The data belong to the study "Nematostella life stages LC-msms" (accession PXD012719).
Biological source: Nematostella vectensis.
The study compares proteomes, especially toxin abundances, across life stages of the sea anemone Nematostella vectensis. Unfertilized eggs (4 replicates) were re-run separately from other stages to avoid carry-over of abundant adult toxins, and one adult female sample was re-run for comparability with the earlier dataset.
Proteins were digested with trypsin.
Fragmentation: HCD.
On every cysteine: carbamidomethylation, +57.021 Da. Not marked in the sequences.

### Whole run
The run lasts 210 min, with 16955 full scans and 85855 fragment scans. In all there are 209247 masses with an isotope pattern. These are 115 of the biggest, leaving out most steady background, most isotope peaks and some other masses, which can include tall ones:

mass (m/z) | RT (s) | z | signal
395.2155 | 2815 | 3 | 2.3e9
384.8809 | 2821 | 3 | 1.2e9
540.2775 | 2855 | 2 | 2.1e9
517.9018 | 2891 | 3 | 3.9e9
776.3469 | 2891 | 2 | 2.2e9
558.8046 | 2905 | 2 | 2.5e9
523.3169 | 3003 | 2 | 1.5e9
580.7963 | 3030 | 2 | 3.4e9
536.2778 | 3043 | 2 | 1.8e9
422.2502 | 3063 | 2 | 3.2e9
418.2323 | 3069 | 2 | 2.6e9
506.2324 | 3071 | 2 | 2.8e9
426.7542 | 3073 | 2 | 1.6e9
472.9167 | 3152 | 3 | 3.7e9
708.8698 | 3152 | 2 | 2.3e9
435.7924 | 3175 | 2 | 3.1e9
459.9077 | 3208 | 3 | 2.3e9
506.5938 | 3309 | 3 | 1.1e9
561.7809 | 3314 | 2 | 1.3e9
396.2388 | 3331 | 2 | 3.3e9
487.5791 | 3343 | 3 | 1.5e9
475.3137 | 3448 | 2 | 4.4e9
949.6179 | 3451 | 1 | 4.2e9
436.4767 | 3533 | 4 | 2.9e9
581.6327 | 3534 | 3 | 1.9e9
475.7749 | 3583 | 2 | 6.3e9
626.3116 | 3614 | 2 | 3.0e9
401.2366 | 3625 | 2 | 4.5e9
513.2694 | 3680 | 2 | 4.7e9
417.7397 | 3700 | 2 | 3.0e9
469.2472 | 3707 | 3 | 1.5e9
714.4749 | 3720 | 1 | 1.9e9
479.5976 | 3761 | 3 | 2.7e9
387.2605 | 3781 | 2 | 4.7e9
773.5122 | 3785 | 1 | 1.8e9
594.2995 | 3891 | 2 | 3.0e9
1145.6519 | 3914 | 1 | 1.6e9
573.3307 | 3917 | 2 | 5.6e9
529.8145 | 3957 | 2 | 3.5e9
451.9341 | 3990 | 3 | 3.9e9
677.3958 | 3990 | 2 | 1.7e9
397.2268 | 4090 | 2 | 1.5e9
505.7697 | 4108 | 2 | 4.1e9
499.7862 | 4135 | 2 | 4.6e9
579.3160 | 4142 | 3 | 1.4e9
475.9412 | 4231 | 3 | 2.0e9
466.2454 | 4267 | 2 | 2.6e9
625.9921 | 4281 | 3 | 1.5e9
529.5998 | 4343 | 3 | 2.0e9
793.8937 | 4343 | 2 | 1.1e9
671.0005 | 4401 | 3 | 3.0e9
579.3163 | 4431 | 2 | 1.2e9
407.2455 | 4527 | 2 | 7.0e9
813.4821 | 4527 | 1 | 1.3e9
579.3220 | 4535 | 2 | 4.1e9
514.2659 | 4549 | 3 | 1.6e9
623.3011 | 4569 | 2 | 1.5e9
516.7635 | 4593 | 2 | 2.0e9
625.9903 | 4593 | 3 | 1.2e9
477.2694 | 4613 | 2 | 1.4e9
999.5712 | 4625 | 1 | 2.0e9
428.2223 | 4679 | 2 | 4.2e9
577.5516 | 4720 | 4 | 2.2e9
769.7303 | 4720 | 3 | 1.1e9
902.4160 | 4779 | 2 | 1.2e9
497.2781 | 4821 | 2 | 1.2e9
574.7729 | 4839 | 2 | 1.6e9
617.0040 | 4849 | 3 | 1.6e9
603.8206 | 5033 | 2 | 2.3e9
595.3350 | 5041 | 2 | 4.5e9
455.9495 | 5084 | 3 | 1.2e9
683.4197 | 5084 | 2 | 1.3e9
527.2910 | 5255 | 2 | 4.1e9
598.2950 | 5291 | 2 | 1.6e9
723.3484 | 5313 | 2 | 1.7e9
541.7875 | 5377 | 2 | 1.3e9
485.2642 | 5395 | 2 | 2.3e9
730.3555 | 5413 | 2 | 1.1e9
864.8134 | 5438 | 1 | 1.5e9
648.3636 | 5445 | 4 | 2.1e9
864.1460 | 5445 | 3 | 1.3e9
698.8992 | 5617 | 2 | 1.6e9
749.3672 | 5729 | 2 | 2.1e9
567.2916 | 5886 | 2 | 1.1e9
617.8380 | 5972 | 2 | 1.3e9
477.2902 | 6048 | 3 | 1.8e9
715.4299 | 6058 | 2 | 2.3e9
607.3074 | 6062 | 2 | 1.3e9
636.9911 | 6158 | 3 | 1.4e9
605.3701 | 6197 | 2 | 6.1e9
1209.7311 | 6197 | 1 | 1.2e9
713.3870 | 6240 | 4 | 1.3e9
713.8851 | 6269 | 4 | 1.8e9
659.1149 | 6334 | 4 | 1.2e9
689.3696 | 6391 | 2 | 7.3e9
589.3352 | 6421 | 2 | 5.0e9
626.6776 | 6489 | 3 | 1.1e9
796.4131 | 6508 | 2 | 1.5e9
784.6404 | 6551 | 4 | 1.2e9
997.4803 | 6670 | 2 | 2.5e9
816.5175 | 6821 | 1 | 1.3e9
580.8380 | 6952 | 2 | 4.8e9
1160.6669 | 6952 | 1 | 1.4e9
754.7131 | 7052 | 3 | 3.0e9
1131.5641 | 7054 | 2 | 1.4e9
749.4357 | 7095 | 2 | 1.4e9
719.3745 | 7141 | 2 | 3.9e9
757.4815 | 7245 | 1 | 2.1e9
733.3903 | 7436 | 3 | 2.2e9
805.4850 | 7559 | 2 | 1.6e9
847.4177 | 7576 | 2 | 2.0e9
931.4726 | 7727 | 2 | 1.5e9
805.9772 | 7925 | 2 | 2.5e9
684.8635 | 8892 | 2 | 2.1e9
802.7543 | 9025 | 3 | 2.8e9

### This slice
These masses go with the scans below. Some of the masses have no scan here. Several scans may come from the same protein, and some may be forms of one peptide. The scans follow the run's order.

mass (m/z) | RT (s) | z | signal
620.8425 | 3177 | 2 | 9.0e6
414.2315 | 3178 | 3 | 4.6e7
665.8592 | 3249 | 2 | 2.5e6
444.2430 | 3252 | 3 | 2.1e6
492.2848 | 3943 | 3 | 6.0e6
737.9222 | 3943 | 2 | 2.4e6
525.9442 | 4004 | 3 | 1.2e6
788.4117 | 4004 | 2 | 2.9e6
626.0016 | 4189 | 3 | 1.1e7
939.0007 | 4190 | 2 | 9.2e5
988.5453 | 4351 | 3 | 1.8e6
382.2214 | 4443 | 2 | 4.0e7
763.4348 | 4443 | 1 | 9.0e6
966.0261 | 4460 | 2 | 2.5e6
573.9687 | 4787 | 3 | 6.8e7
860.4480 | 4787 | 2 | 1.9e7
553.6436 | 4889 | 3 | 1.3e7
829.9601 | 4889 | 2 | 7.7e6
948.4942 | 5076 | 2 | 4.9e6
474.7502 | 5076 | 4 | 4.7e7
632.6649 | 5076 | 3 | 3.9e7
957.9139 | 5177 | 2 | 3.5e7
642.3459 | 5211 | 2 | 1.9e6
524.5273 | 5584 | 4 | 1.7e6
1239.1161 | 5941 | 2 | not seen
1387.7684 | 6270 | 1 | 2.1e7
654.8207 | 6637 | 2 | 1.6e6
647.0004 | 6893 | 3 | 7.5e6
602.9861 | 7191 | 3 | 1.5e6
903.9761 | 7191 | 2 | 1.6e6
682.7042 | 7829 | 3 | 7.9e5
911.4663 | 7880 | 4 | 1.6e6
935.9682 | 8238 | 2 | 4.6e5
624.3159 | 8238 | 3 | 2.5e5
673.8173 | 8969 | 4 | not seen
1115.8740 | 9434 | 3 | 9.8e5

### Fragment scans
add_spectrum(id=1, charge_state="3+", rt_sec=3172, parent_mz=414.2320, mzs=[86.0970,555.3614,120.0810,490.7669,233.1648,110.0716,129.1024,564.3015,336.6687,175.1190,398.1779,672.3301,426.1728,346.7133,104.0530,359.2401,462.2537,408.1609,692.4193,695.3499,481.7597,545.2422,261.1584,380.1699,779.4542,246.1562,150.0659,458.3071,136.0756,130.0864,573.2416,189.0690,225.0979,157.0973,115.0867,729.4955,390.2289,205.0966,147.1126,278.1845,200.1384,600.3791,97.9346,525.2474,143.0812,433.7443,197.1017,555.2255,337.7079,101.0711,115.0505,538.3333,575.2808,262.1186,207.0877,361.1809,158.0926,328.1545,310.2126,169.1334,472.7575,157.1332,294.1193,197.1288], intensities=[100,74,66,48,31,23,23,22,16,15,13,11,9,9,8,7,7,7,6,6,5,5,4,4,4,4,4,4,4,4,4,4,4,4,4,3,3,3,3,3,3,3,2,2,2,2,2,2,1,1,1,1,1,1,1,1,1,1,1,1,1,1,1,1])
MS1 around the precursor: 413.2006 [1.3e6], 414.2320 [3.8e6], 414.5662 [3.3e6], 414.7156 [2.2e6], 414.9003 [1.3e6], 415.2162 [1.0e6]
Ranked matches:
* IFGGSSHPVLAR, probability 0.99
Peaks accounted for: Imm-L/I = 86.0970, Imm-H = 110.0716, internal GG = 115.0505, Imm-F = 120.0810, y1-NH3 = 158.0926, internal PV-CO = 169.1334, y1 = 175.1190, internal SH-CO = 197.1017, internal PV = 197.1288, internal FG = 205.0966, internal SH-H2O = 207.0877, internal SH = 225.0979, a2 = 233.1648, y2 = 246.1562, b2 = 261.1584, internal FGG = 262.1186, y5^2+ = 278.1845, internal PVL = 310.2126, y6^2+ = 346.7133, y3 = 359.2401, y7^2+ = 390.2289, y8^2+ = 433.7443, y4 = 458.3071, y9^2+ = 462.2537, y10-H2O^2+ = 481.7597, y10^2+ = 490.7669, y5-NH3 = 538.3333, y5 = 555.3614, y11^2+ = 564.3015, y6 = 692.4193, y7 = 779.4542

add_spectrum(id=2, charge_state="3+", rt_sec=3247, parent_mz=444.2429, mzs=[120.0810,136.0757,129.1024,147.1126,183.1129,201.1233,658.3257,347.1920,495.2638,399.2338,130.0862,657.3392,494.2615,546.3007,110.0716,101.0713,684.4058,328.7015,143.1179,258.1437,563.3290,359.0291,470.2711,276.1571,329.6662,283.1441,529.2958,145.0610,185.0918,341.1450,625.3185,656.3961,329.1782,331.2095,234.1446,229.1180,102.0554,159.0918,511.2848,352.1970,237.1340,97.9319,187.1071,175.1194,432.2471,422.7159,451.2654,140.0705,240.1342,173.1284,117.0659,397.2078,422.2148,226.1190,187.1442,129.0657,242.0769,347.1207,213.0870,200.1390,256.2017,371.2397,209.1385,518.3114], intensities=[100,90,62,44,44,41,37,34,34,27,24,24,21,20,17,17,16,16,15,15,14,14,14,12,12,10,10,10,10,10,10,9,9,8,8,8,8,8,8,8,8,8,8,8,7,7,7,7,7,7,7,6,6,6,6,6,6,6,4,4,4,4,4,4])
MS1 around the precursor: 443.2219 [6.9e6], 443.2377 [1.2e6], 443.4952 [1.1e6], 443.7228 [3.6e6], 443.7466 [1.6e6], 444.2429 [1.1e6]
Ranked matches:
* REIFQPQDVAK, probability 0.95
Peaks accounted for: Imm-Q = 101.0713, Imm-E = 102.0554, Imm-F = 120.0810, y1-H2O = 129.1024, y1-NH3 = 130.0862, y1 = 147.1126, y2-H2O = 200.1390, y2-NH3 = 201.1233, y6^2+ = 329.1782, internal PQD = 341.1450, a3 = 371.2397, b3 = 399.2338, y4 = 432.2471, b4 = 546.3007, b5-NH3 = 657.3392

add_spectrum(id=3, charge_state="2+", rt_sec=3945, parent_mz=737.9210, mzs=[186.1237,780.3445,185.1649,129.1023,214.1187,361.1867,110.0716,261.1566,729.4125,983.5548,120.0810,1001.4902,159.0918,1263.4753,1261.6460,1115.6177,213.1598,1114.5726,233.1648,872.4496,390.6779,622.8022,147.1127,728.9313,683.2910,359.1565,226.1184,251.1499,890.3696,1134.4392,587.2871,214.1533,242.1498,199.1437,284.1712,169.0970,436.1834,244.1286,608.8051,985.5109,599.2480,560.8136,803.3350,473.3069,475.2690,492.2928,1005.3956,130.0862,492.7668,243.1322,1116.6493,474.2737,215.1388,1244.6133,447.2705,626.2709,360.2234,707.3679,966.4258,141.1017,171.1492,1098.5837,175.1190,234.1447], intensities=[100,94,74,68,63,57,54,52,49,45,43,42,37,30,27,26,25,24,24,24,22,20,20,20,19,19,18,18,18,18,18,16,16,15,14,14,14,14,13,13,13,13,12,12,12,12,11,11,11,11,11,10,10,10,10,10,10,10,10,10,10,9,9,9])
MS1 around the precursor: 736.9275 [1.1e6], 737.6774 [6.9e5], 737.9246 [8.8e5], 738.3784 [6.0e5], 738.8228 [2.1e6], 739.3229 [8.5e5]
Ranked matches:
* QIIHPGQIDIVNK, probability 0.99
Peaks accounted for: Imm-H = 110.0716, y1-H2O = 129.1023, y1-NH3 = 130.0862, y1 = 147.1127, a2 = 214.1533, b2 = 242.1498, y2-NH3 = 244.1286, y2 = 261.1566, y3 = 360.2234, y4 = 473.3069, b4-NH3 = 475.2690, b4 = 492.2928, b9-H2O^2+ = 492.7668, y10^2+ = 560.8136, prec-NH3^2+ = 729.4125, y9 = 983.5548, b9-NH3 = 985.5109, b10-NH3 = 1098.5837, b10 = 1115.6177

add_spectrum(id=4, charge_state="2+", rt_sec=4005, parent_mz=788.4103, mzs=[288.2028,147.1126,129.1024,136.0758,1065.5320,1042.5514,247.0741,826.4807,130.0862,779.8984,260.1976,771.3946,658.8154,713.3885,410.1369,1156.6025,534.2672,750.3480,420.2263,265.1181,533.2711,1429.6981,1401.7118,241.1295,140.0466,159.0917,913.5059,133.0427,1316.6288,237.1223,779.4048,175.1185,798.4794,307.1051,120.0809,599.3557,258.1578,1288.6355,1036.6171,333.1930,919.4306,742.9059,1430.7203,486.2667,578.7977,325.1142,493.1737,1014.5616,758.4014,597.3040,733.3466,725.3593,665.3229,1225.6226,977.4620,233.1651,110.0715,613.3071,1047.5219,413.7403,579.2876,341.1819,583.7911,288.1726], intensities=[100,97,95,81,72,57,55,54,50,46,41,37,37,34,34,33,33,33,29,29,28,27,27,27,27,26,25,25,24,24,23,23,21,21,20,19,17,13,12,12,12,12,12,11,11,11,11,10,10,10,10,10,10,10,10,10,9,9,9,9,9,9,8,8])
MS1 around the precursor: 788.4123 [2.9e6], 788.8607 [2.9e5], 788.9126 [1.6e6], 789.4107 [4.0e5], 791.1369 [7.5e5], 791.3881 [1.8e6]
Ranked matches:
* TRVELNISENCLK, probability 0.99
Peaks accounted for: y1-H2O = 129.1024, y1-NH3 = 130.0862, Imm-C(cam) = 133.0427, y1 = 147.1126, b2-NH3 = 241.1295, b2 = 258.1578, y2 = 260.1976, b7^2+ = 413.7403, y3 = 420.2263, b4 = 486.2667, y4 = 534.2672, b10^2+ = 578.7977, b5 = 599.3557, b11^2+ = 658.8154, b6 = 713.3885, y6 = 750.3480, prec-H2O^2+ = 779.4048, prec-NH3^2+ = 779.8984, a7 = 798.4794, b7 = 826.4807, b8 = 913.5059, y8 = 977.4620, a9 = 1014.5616, b9 = 1042.5514, b10 = 1156.6025, a11 = 1288.6355, b11 = 1316.6288, a12 = 1401.7118, b12 = 1429.6981

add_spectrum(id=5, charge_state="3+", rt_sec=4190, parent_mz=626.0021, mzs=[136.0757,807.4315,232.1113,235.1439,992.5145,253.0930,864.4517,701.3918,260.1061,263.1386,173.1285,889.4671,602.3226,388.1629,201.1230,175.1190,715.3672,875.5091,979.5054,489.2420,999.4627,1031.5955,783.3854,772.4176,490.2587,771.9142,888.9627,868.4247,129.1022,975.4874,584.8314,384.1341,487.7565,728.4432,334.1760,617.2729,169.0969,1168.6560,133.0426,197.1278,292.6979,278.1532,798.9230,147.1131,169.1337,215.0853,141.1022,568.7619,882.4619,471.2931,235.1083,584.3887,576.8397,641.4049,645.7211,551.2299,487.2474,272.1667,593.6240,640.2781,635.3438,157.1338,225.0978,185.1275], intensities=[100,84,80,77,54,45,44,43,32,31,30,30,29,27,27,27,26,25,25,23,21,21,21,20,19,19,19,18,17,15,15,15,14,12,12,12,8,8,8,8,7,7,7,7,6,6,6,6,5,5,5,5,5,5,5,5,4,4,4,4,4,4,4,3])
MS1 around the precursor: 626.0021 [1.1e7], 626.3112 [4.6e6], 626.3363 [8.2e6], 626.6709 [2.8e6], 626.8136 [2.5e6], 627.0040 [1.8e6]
Ranked matches:
* VYAICTHGVFSGPALKR, probability 0.99
Peaks accounted for: Imm-C(cam) = 133.0426, Imm-Y = 136.0757, y1 = 175.1190, a2 = 235.1439, b2 = 263.1386, y5^2+ = 292.6979, b3 = 334.1760, y5 = 584.3887, y11^2+ = 584.8314, y6 = 641.4049, y13^2+ = 715.3672, y7 = 728.4432, y14^2+ = 771.9142, y14^2+ isotope = 772.4176, y15-NH3^2+ = 798.9230, y15^2+ = 807.4315, y8 = 875.5091, y16^2+ = 888.9627, y16^2+ isotope = 889.4671, y10 = 1031.5955, y11 = 1168.6560

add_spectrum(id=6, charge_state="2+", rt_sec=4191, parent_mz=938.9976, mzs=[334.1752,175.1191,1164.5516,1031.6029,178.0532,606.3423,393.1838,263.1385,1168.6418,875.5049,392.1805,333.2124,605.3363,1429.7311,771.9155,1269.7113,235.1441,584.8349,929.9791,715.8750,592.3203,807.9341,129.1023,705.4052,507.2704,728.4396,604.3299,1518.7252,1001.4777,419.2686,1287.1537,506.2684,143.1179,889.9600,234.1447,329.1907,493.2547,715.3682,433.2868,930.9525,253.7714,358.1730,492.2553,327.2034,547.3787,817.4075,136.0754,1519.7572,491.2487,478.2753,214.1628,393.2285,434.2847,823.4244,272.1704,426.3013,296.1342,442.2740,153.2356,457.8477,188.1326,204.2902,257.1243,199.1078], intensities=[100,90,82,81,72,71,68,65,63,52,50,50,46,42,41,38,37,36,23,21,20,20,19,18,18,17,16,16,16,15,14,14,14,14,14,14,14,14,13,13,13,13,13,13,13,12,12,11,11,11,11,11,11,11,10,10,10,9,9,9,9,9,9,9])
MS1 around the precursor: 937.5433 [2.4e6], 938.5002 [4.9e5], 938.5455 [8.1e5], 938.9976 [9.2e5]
Ranked matches:
* VYAICTHGVFSGPALKR selected as M+1, probability 0.99
Peaks accounted for: Imm-Y = 136.0754, y1 = 175.1191, a2 = 235.1441, b2 = 263.1385, internal THG = 296.1342, b3 = 334.1752, y11^2+ = 584.8349, y13^2+ = 715.3682, y13^2+ isotope = 715.8750, y7 = 728.4396, y14^2+ = 771.9155, y8 = 875.5049, prec-NH3^2+ = 929.9791, b9 = 1001.4777, y10 = 1031.6029, y11 = 1168.6418, y12 = 1269.7113, y13 = 1429.7311

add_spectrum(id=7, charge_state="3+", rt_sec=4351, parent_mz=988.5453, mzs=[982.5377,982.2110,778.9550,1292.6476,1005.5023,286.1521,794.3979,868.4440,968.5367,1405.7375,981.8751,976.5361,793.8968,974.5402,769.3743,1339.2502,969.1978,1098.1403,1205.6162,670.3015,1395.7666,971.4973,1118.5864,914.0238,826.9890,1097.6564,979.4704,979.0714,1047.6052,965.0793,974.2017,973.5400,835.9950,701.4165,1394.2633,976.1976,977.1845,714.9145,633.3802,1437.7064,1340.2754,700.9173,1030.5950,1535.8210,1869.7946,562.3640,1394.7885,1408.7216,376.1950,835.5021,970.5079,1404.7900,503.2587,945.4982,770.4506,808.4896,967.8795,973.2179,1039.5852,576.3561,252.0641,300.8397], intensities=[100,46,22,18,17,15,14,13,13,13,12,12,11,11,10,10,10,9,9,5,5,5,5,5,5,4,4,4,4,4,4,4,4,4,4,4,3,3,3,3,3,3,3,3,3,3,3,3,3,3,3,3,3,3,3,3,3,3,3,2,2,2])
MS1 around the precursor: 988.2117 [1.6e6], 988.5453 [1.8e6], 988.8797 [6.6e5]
Ranked matches: unidentified

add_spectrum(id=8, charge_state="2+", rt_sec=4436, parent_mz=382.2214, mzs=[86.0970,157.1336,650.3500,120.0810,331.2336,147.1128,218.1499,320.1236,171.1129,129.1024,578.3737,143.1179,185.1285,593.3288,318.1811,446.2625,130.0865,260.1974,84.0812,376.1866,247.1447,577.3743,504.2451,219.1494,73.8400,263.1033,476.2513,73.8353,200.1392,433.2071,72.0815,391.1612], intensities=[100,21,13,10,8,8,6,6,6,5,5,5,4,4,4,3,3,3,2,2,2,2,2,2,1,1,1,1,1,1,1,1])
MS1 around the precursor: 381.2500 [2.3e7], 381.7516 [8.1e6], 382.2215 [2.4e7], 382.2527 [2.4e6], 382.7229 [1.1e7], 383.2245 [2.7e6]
Ranked matches:
* LGFDLAK, probability 0.99
Peaks accounted for: Imm-K-NH3 = 84.0812, Imm-L/I = 86.0970, Imm-F = 120.0810, y1-H2O = 129.1024, y1-NH3 = 130.0865, a2 = 143.1179, y1 = 147.1128, internal LA-CO = 157.1336, b2 = 171.1129, internal LA = 185.1285, y2-H2O = 200.1392, y2 = 218.1499, internal FD = 263.1033, b3 = 318.1811, internal GFD = 320.1236, y3 = 331.2336, internal FDL = 376.1866, b4 = 433.2071, y4 = 446.2625, y5 = 593.3288, y6 = 650.3500

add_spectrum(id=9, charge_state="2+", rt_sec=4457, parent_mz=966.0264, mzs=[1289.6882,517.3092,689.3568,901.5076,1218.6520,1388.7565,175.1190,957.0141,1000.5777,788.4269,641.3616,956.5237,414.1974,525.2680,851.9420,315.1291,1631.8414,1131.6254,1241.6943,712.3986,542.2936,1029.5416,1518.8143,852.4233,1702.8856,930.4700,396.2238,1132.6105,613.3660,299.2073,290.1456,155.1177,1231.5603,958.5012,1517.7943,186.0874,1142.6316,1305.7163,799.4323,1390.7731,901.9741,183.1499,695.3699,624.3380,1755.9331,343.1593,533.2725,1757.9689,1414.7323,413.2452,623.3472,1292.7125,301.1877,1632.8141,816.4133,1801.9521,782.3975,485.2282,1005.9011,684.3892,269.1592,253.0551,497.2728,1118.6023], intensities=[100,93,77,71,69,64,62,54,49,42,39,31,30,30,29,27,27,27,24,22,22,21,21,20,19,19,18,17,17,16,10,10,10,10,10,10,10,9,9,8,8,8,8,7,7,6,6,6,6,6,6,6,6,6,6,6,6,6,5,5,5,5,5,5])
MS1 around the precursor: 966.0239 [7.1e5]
Ranked matches:
* KVANEVASMVLVGDVKDR selected as M+1, probability 0.99
Peaks accounted for: y1 = 175.1190, internal AN = 186.0874, y2 = 290.1456, b3 = 299.2073, internal ANE = 315.1291, internal NEV = 343.1593, b4-NH3 = 396.2238, internal VANE = 414.1974, y4 = 517.3092, b5-NH3 = 525.2680, b5 = 542.2936, a6 = 613.3660, b6-H2O = 623.3472, b6-NH3 = 624.3380, b6 = 641.3616, y6 = 689.3568, b7-NH3 = 695.3699, b7 = 712.3986, b8-NH3 = 782.3975, y7 = 788.4269, b8 = 799.4323, y16^2+ = 851.9420, y8 = 901.5076, b9 = 930.4700, prec-H2O^2+ = 956.5237, prec-NH3^2+ = 957.0141, y9 = 1000.5777, b10 = 1029.5416, y10 = 1131.6254, b11 = 1142.6316, y11 = 1218.6520, b12 = 1241.6943, y12 = 1289.6882, y13 = 1388.7565, y14 = 1517.7943, y15 = 1631.8414, y16 = 1702.8856, b17 = 1755.9331, y17 = 1801.9521

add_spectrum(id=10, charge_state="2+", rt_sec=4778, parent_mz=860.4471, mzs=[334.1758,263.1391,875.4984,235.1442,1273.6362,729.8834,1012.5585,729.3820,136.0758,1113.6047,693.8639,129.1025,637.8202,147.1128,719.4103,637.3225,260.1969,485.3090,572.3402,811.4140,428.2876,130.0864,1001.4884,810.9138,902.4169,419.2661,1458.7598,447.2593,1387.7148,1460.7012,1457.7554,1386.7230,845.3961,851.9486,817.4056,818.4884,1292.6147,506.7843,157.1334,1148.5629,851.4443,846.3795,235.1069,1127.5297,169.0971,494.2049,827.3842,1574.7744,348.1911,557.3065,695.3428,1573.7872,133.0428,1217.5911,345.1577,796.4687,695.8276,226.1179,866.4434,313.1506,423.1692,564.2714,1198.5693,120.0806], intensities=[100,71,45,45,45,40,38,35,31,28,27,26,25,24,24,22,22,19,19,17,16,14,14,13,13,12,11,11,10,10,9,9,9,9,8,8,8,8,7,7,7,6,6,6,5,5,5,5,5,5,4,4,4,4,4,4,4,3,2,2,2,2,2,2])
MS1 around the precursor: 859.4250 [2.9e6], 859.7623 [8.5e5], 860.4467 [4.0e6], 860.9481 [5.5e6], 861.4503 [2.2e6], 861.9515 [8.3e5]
Compared with scan 5, this peptide measures about 156.10 Da lighter. Recurring here: scan 5's b2 and b3. Shifted by that mass: scan 5's y5 to 428.2876 (y4 here), y6 to 485.3090 (y5 here), y7 to 572.3402 (y6 here), y8 to 719.4103 (y7 here), y10 to 875.4984 (y9 here).
Ranked matches:
* VYAICTHGVFSGPALK, probability 0.99
Peaks accounted for: Imm-F = 120.0806, y1-H2O = 129.1025, y1-NH3 = 130.0864, Imm-C(cam) = 133.0428, Imm-Y = 136.0758, y1 = 147.1128, internal PA = 169.0971, internal GPA = 226.1179, internal YA = 235.1069, a2 = 235.1442, y2 = 260.1969, b2 = 263.1391, internal SGPA = 313.1506, b3 = 334.1758, internal AIC = 345.1577, internal YAI = 348.1911, a4 = 419.2661, y4 = 428.2876, b4 = 447.2593, y5 = 485.3090, y10^2+ = 506.7843, y11^2+ = 557.3065, y6 = 572.3402, y12^2+ = 637.3225, y12^2+ isotope = 637.8202, y13^2+ = 693.8639, y7 = 719.4103, y14^2+ = 729.3820, y14^2+ isotope = 729.8834, y15^2+ = 810.9138, y15^2+ isotope = 811.4140, a7 = 817.4056, b7-H2O = 827.3842, b7 = 845.3961, prec-H2O^2+ = 851.4443, prec-H2O^2+ isotope = 851.9486, y9 = 875.4984, b8 = 902.4169, b9 = 1001.4884, y10 = 1012.5585, y11 = 1113.6047, b10 = 1148.5629, y12 = 1273.6362, b12 = 1292.6147, y13 = 1386.7230, y13 isotope = 1387.7148, y14 = 1457.7554, y14 isotope = 1458.7598, b14 = 1460.7012, b15 = 1573.7872

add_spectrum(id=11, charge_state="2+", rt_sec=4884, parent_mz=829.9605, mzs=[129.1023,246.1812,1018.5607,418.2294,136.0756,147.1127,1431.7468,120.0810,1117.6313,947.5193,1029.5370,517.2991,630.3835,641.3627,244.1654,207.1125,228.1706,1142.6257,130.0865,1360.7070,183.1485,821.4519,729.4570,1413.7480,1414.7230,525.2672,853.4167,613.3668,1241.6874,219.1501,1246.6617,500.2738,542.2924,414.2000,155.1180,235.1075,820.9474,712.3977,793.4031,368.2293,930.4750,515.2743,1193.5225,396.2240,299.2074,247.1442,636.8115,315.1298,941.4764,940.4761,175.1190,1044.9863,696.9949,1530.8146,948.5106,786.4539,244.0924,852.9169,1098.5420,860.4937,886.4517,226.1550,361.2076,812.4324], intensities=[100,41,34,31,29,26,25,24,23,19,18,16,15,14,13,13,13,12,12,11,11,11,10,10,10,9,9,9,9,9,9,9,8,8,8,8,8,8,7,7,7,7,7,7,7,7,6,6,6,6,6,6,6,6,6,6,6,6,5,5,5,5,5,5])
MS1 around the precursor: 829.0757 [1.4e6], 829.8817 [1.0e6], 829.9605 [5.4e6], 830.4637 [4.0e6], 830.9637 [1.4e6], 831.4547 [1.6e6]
Ranked matches:
* KVANEVASMVLVGDVK, probability 0.99
Peaks accounted for: y1-H2O = 129.1023, y1-NH3 = 130.0865, y1 = 147.1127, b2 = 228.1706, internal NE = 244.0924, y2 = 246.1812, b3 = 299.2074, internal ANE = 315.1298, y3 = 361.2076, b4-NH3 = 396.2240, internal VANE = 414.2000, y4 = 418.2294, y5-NH3 = 500.2738, b10^2+ = 515.2743, y5 = 517.2991, b5-NH3 = 525.2672, b5 = 542.2924, a6 = 613.3668, y6 = 630.3835, b6 = 641.3627, b7 = 712.3977, y7 = 729.4570, prec-H2O^2+ = 820.9474, prec-NH3^2+ = 821.4519, y8 = 860.4937, b9 = 930.4750, y9 = 947.5193, y10 = 1018.5607, b10 = 1029.5370, y11 = 1117.6313, b11 = 1142.6257, b12 = 1241.6874, y12 = 1246.6617, y13 = 1360.7070, b14 = 1413.7480, y14-NH3 = 1414.7230, y14 = 1431.7468, y15 = 1530.8146

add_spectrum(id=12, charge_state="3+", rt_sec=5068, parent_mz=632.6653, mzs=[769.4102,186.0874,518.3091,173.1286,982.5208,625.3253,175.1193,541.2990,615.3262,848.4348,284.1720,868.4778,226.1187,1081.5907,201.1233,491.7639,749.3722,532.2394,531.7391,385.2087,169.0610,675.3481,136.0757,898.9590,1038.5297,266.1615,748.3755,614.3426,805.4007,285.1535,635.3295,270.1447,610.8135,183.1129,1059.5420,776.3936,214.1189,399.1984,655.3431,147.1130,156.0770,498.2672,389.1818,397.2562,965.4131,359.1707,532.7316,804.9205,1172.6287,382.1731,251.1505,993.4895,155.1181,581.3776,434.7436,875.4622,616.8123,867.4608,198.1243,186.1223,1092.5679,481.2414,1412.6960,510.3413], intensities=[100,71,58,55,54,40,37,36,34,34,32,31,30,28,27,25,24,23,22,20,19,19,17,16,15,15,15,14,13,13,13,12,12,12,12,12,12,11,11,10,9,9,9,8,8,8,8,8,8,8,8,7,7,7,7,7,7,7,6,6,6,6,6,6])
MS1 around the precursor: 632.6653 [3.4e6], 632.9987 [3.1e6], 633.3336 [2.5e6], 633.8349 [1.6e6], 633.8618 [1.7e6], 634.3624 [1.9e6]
Ranked matches:
* VTSIADHLNCGFALIHK, probability 0.99
Peaks accounted for: y1 = 147.1130, a2 = 173.1286, b2-H2O = 183.1129, b2 = 201.1233, y2-H2O = 266.1615, b3-H2O = 270.1447, y2 = 284.1720, y3 = 397.2562, y4 = 510.3413, y5 = 581.3776, y11^2+ = 655.3431, y13^2+ = 748.3755, y14^2+ = 804.9205, y15^2+ = 848.4348, y16^2+ = 898.9590, y9 = 1059.5420, y10 = 1172.6287

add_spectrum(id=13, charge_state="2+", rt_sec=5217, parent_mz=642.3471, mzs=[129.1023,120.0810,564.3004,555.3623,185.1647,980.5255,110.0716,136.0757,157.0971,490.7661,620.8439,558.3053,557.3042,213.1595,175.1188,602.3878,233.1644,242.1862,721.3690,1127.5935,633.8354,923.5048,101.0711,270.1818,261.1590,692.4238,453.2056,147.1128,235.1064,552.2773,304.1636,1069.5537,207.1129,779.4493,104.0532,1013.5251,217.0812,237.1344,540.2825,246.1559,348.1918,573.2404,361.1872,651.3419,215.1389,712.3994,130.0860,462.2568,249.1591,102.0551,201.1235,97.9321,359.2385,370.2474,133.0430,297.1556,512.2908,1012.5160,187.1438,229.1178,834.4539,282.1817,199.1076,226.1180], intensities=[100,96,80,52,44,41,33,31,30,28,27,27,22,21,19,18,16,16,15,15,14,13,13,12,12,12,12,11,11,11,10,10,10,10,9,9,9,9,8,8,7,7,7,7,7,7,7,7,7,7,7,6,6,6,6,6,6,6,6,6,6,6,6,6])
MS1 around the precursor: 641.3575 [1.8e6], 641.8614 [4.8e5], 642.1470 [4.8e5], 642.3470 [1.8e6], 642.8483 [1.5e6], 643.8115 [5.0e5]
Against scan 1, the neutral mass is about 43.01 Da heavier. The peaks in common include that scan's y2, y3, y5, y6, y7, y9^2+, y10^2+ and y11^2+. Moved by the same mass: that scan's b2 to 304.1636.
Ranked matches:
* (carb)-IFGGSSHPVLAR, probability 0.90
Peaks accounted for: Imm-H = 110.0716, Imm-F = 120.0810, a1 = 129.1023, b1 = 157.0971, y1 = 175.1188, internal VL-CO = 185.1647, internal VL = 213.1595, y2 = 246.1559, b2 = 304.1636, y3 = 359.2385, b3 = 361.1872, y9^2+ = 462.2568, y10^2+ = 490.7661, y5 = 555.3623, y11^2+ = 564.3004, prec-NH3^2+ = 633.8354, y6 = 692.4238, y7 = 779.4493, y9 = 923.5048, y10 = 980.5255, y11 = 1127.5935

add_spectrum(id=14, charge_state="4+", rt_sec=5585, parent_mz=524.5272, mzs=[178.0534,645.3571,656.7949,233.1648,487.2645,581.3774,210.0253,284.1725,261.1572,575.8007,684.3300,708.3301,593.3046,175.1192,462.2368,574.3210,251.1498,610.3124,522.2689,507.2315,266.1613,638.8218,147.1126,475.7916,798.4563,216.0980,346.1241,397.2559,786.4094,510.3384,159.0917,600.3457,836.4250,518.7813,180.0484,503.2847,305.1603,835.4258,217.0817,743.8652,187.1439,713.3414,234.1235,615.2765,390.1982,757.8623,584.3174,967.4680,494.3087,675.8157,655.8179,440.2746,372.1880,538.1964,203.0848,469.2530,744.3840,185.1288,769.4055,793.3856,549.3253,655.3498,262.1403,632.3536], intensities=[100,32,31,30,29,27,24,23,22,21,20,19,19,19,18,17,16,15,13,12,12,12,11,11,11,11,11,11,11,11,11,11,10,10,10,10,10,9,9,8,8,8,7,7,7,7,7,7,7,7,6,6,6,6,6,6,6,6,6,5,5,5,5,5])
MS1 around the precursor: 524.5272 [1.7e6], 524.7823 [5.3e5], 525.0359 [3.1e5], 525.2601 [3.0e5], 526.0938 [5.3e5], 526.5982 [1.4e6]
Compared with scan 12, this peptide measures about 199.11 Da heavier. Shared peaks include scan 12's y1, y2, y3, y4, y5 and y11^2+.
Ranked matches:
* (carb)-RVTSIADHLNCGFALIHK, probability 0.75
Peaks accounted for: y1 = 147.1126, y2-H2O = 266.1613, y2 = 284.1725, y3 = 397.2559, b8^2+ = 462.2368, b4-H2O = 469.2530, b4 = 487.2645, y4 = 510.3384, b9^2+ = 518.7813, b10^2+ = 575.8007, y5 = 581.3774, b5 = 600.3457, y11^2+ = 655.3498, b11^2+ = 655.8179, b12-NH3^2+ = 675.8157, b12^2+ = 684.3300, b13^2+ = 757.8623, b7 = 786.4094, b14^2+ = 793.3856

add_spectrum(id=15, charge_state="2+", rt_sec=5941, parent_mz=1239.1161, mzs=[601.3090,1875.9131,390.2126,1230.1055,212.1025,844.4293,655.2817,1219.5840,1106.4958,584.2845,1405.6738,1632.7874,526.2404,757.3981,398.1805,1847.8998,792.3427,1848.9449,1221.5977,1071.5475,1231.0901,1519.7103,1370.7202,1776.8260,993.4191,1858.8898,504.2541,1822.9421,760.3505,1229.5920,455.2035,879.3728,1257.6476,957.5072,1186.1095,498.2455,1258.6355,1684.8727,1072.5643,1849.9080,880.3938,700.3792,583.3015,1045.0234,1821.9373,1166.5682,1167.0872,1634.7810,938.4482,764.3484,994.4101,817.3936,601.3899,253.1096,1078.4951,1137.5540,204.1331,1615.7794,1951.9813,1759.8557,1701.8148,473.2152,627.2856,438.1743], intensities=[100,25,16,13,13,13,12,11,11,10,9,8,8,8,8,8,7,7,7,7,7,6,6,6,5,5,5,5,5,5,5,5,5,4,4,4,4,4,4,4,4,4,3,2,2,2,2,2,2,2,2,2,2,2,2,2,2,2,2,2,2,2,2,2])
Ranked matches:
* SGPFHEHSNILWNISGVPNWGK selected as M+1, probability 0.99
Peaks accounted for: y2 = 204.1331, internal PN = 212.1025, y3 = 390.2126, internal PNW = 398.1805, internal PNWG = 455.2035, a5 = 498.2455, y4 = 504.2541, b5 = 526.2404, y5-NH3 = 584.2845, y5 = 601.3090, a6 = 627.2856, b6 = 655.2817, y6 = 700.3792, y7 = 757.3981, b13^2+ = 760.3505, a7 = 764.3484, b7 = 792.3427, y8 = 844.4293, b8 = 879.3728, b17^2+ = 938.4482, y9 = 957.5072, b9 = 993.4191, y10 = 1071.5475, b10 = 1106.4958, y20^2+ = 1166.5682, b11 = 1219.5840, prec-H2O^2+ = 1229.5920, prec-NH3^2+ = 1230.1055, y11 = 1257.6476, y12 = 1370.7202, b12 = 1405.6738, b13 = 1519.7103, b14-NH3 = 1615.7794, b14 = 1632.7874, y15 = 1684.8727, b15-H2O = 1701.8148, b16 = 1776.8260, y16 = 1821.9373, y16 isotope = 1822.9421, b17-NH3 = 1858.8898, b17 = 1875.9131

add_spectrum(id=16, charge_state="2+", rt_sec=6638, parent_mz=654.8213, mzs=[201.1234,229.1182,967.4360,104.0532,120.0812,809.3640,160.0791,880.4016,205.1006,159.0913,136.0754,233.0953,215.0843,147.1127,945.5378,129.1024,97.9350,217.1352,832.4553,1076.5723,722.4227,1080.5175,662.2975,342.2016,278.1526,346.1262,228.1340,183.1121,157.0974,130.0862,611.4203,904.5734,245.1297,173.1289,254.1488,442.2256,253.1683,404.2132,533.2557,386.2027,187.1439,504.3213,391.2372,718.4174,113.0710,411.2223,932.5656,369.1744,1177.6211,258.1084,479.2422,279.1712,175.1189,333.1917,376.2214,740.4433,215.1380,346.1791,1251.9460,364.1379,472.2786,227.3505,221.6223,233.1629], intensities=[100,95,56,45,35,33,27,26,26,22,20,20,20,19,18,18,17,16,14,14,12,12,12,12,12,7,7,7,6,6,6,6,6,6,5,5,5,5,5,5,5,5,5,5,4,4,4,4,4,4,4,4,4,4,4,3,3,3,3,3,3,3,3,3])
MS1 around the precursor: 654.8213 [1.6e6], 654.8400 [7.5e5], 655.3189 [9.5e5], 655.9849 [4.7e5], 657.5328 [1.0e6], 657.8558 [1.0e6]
Ranked matches:
* DLLSAFEEQEK, probability 0.99
Peaks accounted for: Imm-F = 120.0812, y1-H2O = 129.1024, y1-NH3 = 130.0862, y1 = 147.1127, a2 = 201.1234, b2 = 229.1182, internal EQ = 258.1084, b3 = 342.2016, y3-H2O = 386.2027, y3 = 404.2132, b4-H2O = 411.2223, y4 = 533.2557, y5 = 662.2975, y6 = 809.3640, y7 = 880.4016, y8 = 967.4360, y9 = 1080.5175

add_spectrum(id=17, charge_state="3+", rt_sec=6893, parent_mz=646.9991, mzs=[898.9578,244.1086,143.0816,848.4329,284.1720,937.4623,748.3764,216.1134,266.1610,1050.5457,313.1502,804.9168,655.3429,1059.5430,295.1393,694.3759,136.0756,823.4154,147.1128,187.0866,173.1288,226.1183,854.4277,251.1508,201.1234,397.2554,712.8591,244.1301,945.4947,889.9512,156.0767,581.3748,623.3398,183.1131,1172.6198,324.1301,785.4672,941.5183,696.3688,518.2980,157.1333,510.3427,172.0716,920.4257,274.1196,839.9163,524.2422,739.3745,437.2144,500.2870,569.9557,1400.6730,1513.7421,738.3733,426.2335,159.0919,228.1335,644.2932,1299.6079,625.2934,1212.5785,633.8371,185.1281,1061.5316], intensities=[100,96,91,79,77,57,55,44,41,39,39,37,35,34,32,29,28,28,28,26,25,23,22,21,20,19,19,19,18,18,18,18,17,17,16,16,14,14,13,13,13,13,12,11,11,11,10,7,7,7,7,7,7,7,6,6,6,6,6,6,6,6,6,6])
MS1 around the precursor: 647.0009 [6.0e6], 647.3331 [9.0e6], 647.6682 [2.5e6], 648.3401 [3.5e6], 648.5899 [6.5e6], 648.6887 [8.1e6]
Compared with scan 12, the neutral mass is about 43.00 Da heavier. Recurring here: scan 12's y5, y9, y10, y11^2+, y13^2+, y14^2+, y15^2+ and y16^2+. Moved by the same mass: scan 12's b2 to 244.1301.
Ranked matches:
* (carb)-VTSIADHLNCGFALIHK, probability 0.90
Peaks accounted for: b1 = 143.0816, y1 = 147.1128, internal IA-CO = 157.1333, internal SI-CO = 173.1288, internal SI-H2O = 183.1131, internal IA = 185.1281, internal SI = 201.1234, b2-H2O = 226.1183, internal LN = 228.1335, b2 = 244.1301, internal HL = 251.1508, y2-H2O = 266.1610, y2 = 284.1720, b3-H2O = 313.1502, internal ADH = 324.1301, y3 = 397.2554, b4-H2O = 426.2335, internal IADH = 437.2144, y4 = 510.3427, y5 = 581.3748, y11^2+ = 655.3429, y12^2+ = 712.8591, y13-H2O^2+ = 739.3745, y13^2+ = 748.3764, y7 = 785.4672, y14^2+ = 804.9168, y15-NH3^2+ = 839.9163, y15^2+ = 848.4329, y16-H2O^2+ = 889.9512, y16^2+ = 898.9578, y8 = 945.4947, y9 = 1059.5430, y10 = 1172.6198

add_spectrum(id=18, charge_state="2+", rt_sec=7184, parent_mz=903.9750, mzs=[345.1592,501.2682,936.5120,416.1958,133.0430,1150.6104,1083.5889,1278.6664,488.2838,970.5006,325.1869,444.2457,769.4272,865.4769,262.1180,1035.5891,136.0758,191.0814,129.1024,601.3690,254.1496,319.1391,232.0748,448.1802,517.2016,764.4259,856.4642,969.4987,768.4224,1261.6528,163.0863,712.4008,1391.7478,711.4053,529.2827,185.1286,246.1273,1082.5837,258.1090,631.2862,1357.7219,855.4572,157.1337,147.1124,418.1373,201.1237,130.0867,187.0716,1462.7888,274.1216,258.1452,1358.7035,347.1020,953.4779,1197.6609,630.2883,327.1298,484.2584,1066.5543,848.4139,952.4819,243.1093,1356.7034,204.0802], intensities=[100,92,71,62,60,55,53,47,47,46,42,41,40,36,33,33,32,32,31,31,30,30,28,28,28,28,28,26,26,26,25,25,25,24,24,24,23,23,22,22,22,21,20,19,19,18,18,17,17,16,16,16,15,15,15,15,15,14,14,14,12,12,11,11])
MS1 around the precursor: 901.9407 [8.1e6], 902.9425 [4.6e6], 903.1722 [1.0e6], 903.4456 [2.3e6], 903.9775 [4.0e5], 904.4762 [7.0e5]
Ranked matches:
* ALCALQDVATYINQVK, probability 0.99
Peaks accounted for: y1-H2O = 129.1024, y1-NH3 = 130.0867, Imm-C(cam) = 133.0430, Imm-Y = 136.0758, y1 = 147.1124, a2 = 157.1337, b2 = 185.1286, b3 = 345.1592, b4 = 416.1958, y4 = 488.2838, b5 = 529.2827, y5 = 601.3690, y6 = 764.4259, y7 = 865.4769, y8 = 936.5120, y9 = 1035.5891, y10 = 1150.6104, y11-NH3 = 1261.6528, y11 = 1278.6664, y12 = 1391.7478, y13 = 1462.7888

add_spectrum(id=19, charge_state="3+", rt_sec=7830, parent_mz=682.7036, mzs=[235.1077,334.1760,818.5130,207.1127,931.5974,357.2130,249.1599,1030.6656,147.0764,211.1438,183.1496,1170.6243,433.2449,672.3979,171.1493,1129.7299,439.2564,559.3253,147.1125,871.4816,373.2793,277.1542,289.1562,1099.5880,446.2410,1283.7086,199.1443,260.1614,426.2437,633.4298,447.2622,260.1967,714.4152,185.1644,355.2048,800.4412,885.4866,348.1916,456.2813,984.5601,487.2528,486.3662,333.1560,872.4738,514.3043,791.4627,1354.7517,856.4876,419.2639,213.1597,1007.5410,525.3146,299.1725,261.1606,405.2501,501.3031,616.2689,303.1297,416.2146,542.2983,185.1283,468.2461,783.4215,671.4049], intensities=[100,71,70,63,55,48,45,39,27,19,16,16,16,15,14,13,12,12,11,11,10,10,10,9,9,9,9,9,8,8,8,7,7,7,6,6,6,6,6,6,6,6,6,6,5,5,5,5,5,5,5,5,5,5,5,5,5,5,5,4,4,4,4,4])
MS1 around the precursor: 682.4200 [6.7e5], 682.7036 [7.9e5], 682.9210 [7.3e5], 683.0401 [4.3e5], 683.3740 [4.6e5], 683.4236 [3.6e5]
Ranked matches:
* YLSSQLALADLAQFVAHAK, probability 0.99
Peaks accounted for: y1 = 147.1125, a2 = 249.1599, b2 = 277.1542, y3 = 355.2048, y4 = 426.2437, y5 = 525.3146, y7-NH3 = 783.4215, y7 = 800.4412, y8 = 871.4816, y17^2+ = 885.4866, y9 = 984.5601, y10 = 1099.5880, y11 = 1170.6243, y12 = 1283.7086, y13 = 1354.7517

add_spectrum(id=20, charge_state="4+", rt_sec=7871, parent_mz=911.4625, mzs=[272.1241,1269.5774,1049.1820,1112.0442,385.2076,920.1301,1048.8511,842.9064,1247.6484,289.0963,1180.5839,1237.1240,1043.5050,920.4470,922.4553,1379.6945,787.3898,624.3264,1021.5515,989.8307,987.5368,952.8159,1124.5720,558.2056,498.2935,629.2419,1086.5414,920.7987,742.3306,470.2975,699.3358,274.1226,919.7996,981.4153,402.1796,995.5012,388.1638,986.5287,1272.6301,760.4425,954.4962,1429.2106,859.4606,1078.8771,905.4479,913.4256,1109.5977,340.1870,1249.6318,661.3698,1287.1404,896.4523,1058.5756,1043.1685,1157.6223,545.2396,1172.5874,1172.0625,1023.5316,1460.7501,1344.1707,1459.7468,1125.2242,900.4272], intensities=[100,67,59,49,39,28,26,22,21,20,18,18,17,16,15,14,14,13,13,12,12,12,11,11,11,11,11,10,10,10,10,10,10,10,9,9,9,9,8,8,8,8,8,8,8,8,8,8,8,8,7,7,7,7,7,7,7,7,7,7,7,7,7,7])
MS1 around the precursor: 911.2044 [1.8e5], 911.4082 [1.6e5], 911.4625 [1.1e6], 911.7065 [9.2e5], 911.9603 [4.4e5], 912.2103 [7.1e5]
Ranked matches:
* DGVLLCQVANVLHPGAVVDVGMKPQMSQFMCLK selected as M+1, probability 0.55
* DGVLLCQVAN(deam)VLHPGAVVDVGMKPQMSQFMCLK, probability 0.30
The extra dalton could be deamidation or an isotope peak.
Peaks accounted for under the best match: b3 = 272.1241, internal LC = 274.1226, internal CQ = 289.0963, b4 = 385.2076, internal CQV = 388.1638, internal LCQ = 402.1796, a5 = 470.2975, b5 = 498.2935, y11^2+ = 699.3358, y21^3+ = 787.3898, y14^2+ = 842.9064, y15^2+ = 900.4272, y7 = 913.4256, y25^3+ = 919.7996, y25^3+ isotope = 920.1301, y26^3+ = 952.8159, y27^3+ = 995.5012, y28^3+ = 1048.8511, y28^3+ isotope = 1049.1820, y29^3+ = 1086.5414, y20^2+ = 1112.0442, y21-NH3^2+ = 1172.0625, y21^2+ = 1180.5839, y22^2+ = 1237.1240, y10 = 1269.5774

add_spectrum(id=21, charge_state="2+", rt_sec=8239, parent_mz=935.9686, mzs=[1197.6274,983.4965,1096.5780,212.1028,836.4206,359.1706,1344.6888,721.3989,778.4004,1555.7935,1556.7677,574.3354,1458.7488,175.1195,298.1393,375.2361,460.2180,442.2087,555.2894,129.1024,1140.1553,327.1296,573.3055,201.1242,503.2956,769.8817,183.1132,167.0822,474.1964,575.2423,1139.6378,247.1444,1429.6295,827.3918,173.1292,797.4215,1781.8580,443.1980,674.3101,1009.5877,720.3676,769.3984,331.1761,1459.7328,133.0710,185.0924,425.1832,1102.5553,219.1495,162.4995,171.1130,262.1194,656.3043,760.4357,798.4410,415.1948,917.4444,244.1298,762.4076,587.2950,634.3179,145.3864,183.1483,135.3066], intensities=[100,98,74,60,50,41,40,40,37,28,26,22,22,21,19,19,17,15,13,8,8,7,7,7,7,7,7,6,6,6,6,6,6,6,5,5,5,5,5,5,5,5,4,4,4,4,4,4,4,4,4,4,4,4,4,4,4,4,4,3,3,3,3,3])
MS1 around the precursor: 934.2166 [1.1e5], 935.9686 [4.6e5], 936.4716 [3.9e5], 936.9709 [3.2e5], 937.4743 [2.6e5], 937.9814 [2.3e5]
Ranked matches:
* VTDPNFTLFDFAQSLR, probability 0.99
Peaks accounted for: a2 = 173.1292, y1 = 175.1195, b2-H2O = 183.1132, b2 = 201.1242, internal PN = 212.1028, internal NF = 262.1194, b3-H2O = 298.1393, internal DPN = 327.1296, internal PNF = 359.1706, y3 = 375.2361, internal PNFT = 460.2180, internal DPNF = 474.1964, y4 = 503.2956, internal PNFTL = 573.3055, y5 = 574.3354, b6-H2O = 656.3043, b6 = 674.3101, y6 = 721.3989, y13-H2O^2+ = 769.3984, y13-NH3^2+ = 769.8817, y13^2+ = 778.4004, y14-NH3^2+ = 827.3918, y7 = 836.4206, y8 = 983.4965, y9 = 1096.5780, y10 = 1197.6274, y11 = 1344.6888, y12 = 1458.7488, y13 = 1555.7935

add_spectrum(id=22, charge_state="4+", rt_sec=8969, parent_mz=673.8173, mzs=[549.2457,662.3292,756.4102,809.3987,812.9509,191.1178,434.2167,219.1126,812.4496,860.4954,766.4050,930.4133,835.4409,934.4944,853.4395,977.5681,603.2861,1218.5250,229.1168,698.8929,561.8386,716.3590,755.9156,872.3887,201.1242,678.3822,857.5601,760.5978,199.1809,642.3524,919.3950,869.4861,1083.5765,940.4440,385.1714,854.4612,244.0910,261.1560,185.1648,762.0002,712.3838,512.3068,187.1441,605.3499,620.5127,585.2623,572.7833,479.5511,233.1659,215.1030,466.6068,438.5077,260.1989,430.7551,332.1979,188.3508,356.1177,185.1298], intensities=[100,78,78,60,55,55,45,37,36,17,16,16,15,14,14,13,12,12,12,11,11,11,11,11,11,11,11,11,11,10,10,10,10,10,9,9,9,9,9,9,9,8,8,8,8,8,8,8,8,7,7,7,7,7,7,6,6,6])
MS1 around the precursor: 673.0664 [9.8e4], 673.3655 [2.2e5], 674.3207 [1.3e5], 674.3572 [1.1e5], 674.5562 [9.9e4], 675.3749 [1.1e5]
Ranked matches:
* AFLDSSIVDSFYKDYMFLDCVR selected as M+1, probability 0.90
Peaks accounted for: a2 = 191.1178, internal SI = 201.1242, internal VD = 215.1030, b2 = 219.1126, internal LD = 229.1168, b3 = 332.1979, y3 = 434.2167, y4 = 549.2457, b6-H2O = 603.2861, y5 = 662.3292, b7-H2O = 716.3590, y6 = 809.3987, y13^2+ = 872.3887, y7 = 940.4440, y9 = 1218.5250

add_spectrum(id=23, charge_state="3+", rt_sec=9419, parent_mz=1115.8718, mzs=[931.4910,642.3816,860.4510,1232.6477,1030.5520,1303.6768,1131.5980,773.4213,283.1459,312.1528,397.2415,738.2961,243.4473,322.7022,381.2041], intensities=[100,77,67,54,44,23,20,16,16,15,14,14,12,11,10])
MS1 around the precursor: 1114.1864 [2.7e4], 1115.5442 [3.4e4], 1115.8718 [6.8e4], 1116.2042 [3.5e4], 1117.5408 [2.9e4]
Ranked matches: unidentified

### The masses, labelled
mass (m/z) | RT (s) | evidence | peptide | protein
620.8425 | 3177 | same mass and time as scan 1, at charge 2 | IFGGSSHPVLAR | ribose-phosphate diphosphokinase (A7RNC7)
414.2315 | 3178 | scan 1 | IFGGSSHPVLAR | ribose-phosphate diphosphokinase (A7RNC7)
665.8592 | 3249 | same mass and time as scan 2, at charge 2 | REIFQPQDVAK | Serine/threonine-protein phosphatase 2A activator (A7SZJ1)
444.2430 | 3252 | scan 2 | REIFQPQDVAK | Serine/threonine-protein phosphatase 2A activator (A7SZJ1)
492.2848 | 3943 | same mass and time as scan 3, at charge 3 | QIIHPGQIDIVNK | Citramalyl-CoA lyase, mitochondrial (A7RLV7)
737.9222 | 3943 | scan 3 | QIIHPGQIDIVNK | Citramalyl-CoA lyase, mitochondrial (A7RLV7)
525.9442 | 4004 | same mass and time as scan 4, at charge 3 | TRVELNISENCLK | Serine/threonine-protein phosphatase 2A activator (A7SZJ1)
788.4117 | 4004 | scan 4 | TRVELNISENCLK | Serine/threonine-protein phosphatase 2A activator (A7SZJ1)
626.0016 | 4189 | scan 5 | VYAICTHGVFSGPALKR | ribose-phosphate diphosphokinase (A7RNC7)
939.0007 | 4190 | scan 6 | VYAICTHGVFSGPALKR selected as M+1 | ribose-phosphate diphosphokinase (A7RNC7)
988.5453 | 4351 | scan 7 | unknown | -
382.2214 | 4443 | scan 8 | LGFDLAK | ribose-phosphate diphosphokinase (A7RNC7)
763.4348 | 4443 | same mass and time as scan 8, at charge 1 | LGFDLAK | ribose-phosphate diphosphokinase (A7RNC7)
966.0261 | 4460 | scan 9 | KVANEVASMVLVGDVKDR selected as M+1 | ribose-phosphate diphosphokinase (A7RNC7)
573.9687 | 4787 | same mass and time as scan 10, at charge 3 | VYAICTHGVFSGPALK | ribose-phosphate diphosphokinase (A7RNC7)
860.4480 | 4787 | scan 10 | VYAICTHGVFSGPALK | ribose-phosphate diphosphokinase (A7RNC7)
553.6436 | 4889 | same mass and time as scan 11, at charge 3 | KVANEVASMVLVGDVK | ribose-phosphate diphosphokinase (A7RNC7)
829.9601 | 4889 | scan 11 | KVANEVASMVLVGDVK | ribose-phosphate diphosphokinase (A7RNC7)
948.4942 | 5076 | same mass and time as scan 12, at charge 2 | VTSIADHLNCGFALIHK | ribose-phosphate diphosphokinase (A7RNC7)
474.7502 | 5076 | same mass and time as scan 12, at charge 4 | VTSIADHLNCGFALIHK | ribose-phosphate diphosphokinase (A7RNC7)
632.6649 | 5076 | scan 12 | VTSIADHLNCGFALIHK | ribose-phosphate diphosphokinase (A7RNC7)
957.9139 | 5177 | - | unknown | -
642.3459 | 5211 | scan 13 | (carb)-IFGGSSHPVLAR | ribose-phosphate diphosphokinase (A7RNC7)
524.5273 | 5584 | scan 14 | (carb)-RVTSIADHLNCGFALIHK (uncertain) | ribose-phosphate diphosphokinase (A7RNC7), if the peptide is right
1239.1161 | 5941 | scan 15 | SGPFHEHSNILWNISGVPNWGK selected as M+1 | Serine/threonine-protein phosphatase 2A activator (A7SZJ1)
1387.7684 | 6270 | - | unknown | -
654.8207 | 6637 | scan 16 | DLLSAFEEQEK | Citramalyl-CoA lyase, mitochondrial (A7RLV7)
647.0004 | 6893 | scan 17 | (carb)-VTSIADHLNCGFALIHK | ribose-phosphate diphosphokinase (A7RNC7)
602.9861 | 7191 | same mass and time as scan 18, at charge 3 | ALCALQDVATYINQVK | Uncharacterized protein (A7T185)
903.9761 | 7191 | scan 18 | ALCALQDVATYINQVK | Uncharacterized protein (A7T185)
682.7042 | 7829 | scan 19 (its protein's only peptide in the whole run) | YLSSQLALADLAQFVAHAK | Thymus-specific serine protease (A7SYK4) (rests on one peptide)
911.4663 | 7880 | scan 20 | DGVLLCQVANVLHPGAVVDVGMKPQMSQFMCLK selected as M+1 (uncertain) | Uncharacterized protein (A7T185)
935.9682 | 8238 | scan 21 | VTDPNFTLFDFAQSLR | Uncharacterized protein (A7T185)
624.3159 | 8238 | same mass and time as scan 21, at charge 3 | VTDPNFTLFDFAQSLR | Uncharacterized protein (A7T185)
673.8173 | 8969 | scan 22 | AFLDSSIVDSFYKDYMFLDCVR selected as M+1 | Serine/threonine-protein phosphatase 2A activator (A7SZJ1)
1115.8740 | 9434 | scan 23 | unknown | -

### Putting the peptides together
- Scans 1, 5, 6, 8, 9, 10, 11, 12, 13 and 17: 7 peptides of ribose-phosphate diphosphokinase (NEMVEDRAFT_v1g180130, A7RNC7). These scans cover residues 6-17, 23-29, 178-194, 197-214 and 244-260 of its 318 residues. Scan 14 may belong here too.
- Scans 2, 4, 15 and 22: 4 peptides of Serine/threonine-protein phosphatase 2A activator (NEMVEDRAFT_v1g175766, A7SZJ1). These scans cover residues 18-28, 54-66, 227-248 and 255-276 of its 301 residues.
- Scans 3 and 16: 2 peptides of Citramalyl-CoA lyase, mitochondrial (NEMVEDRAFT_v1g179528, A7RLV7). These scans cover residues 216-228 and 242-252 of its 285 residues.
- Scans 18, 20 and 21: 3 peptides of Uncharacterized protein (NEMVEDRAFT_v1g248472, A7T185). These scans cover residues 41-89 and 445-460 of its 983 residues.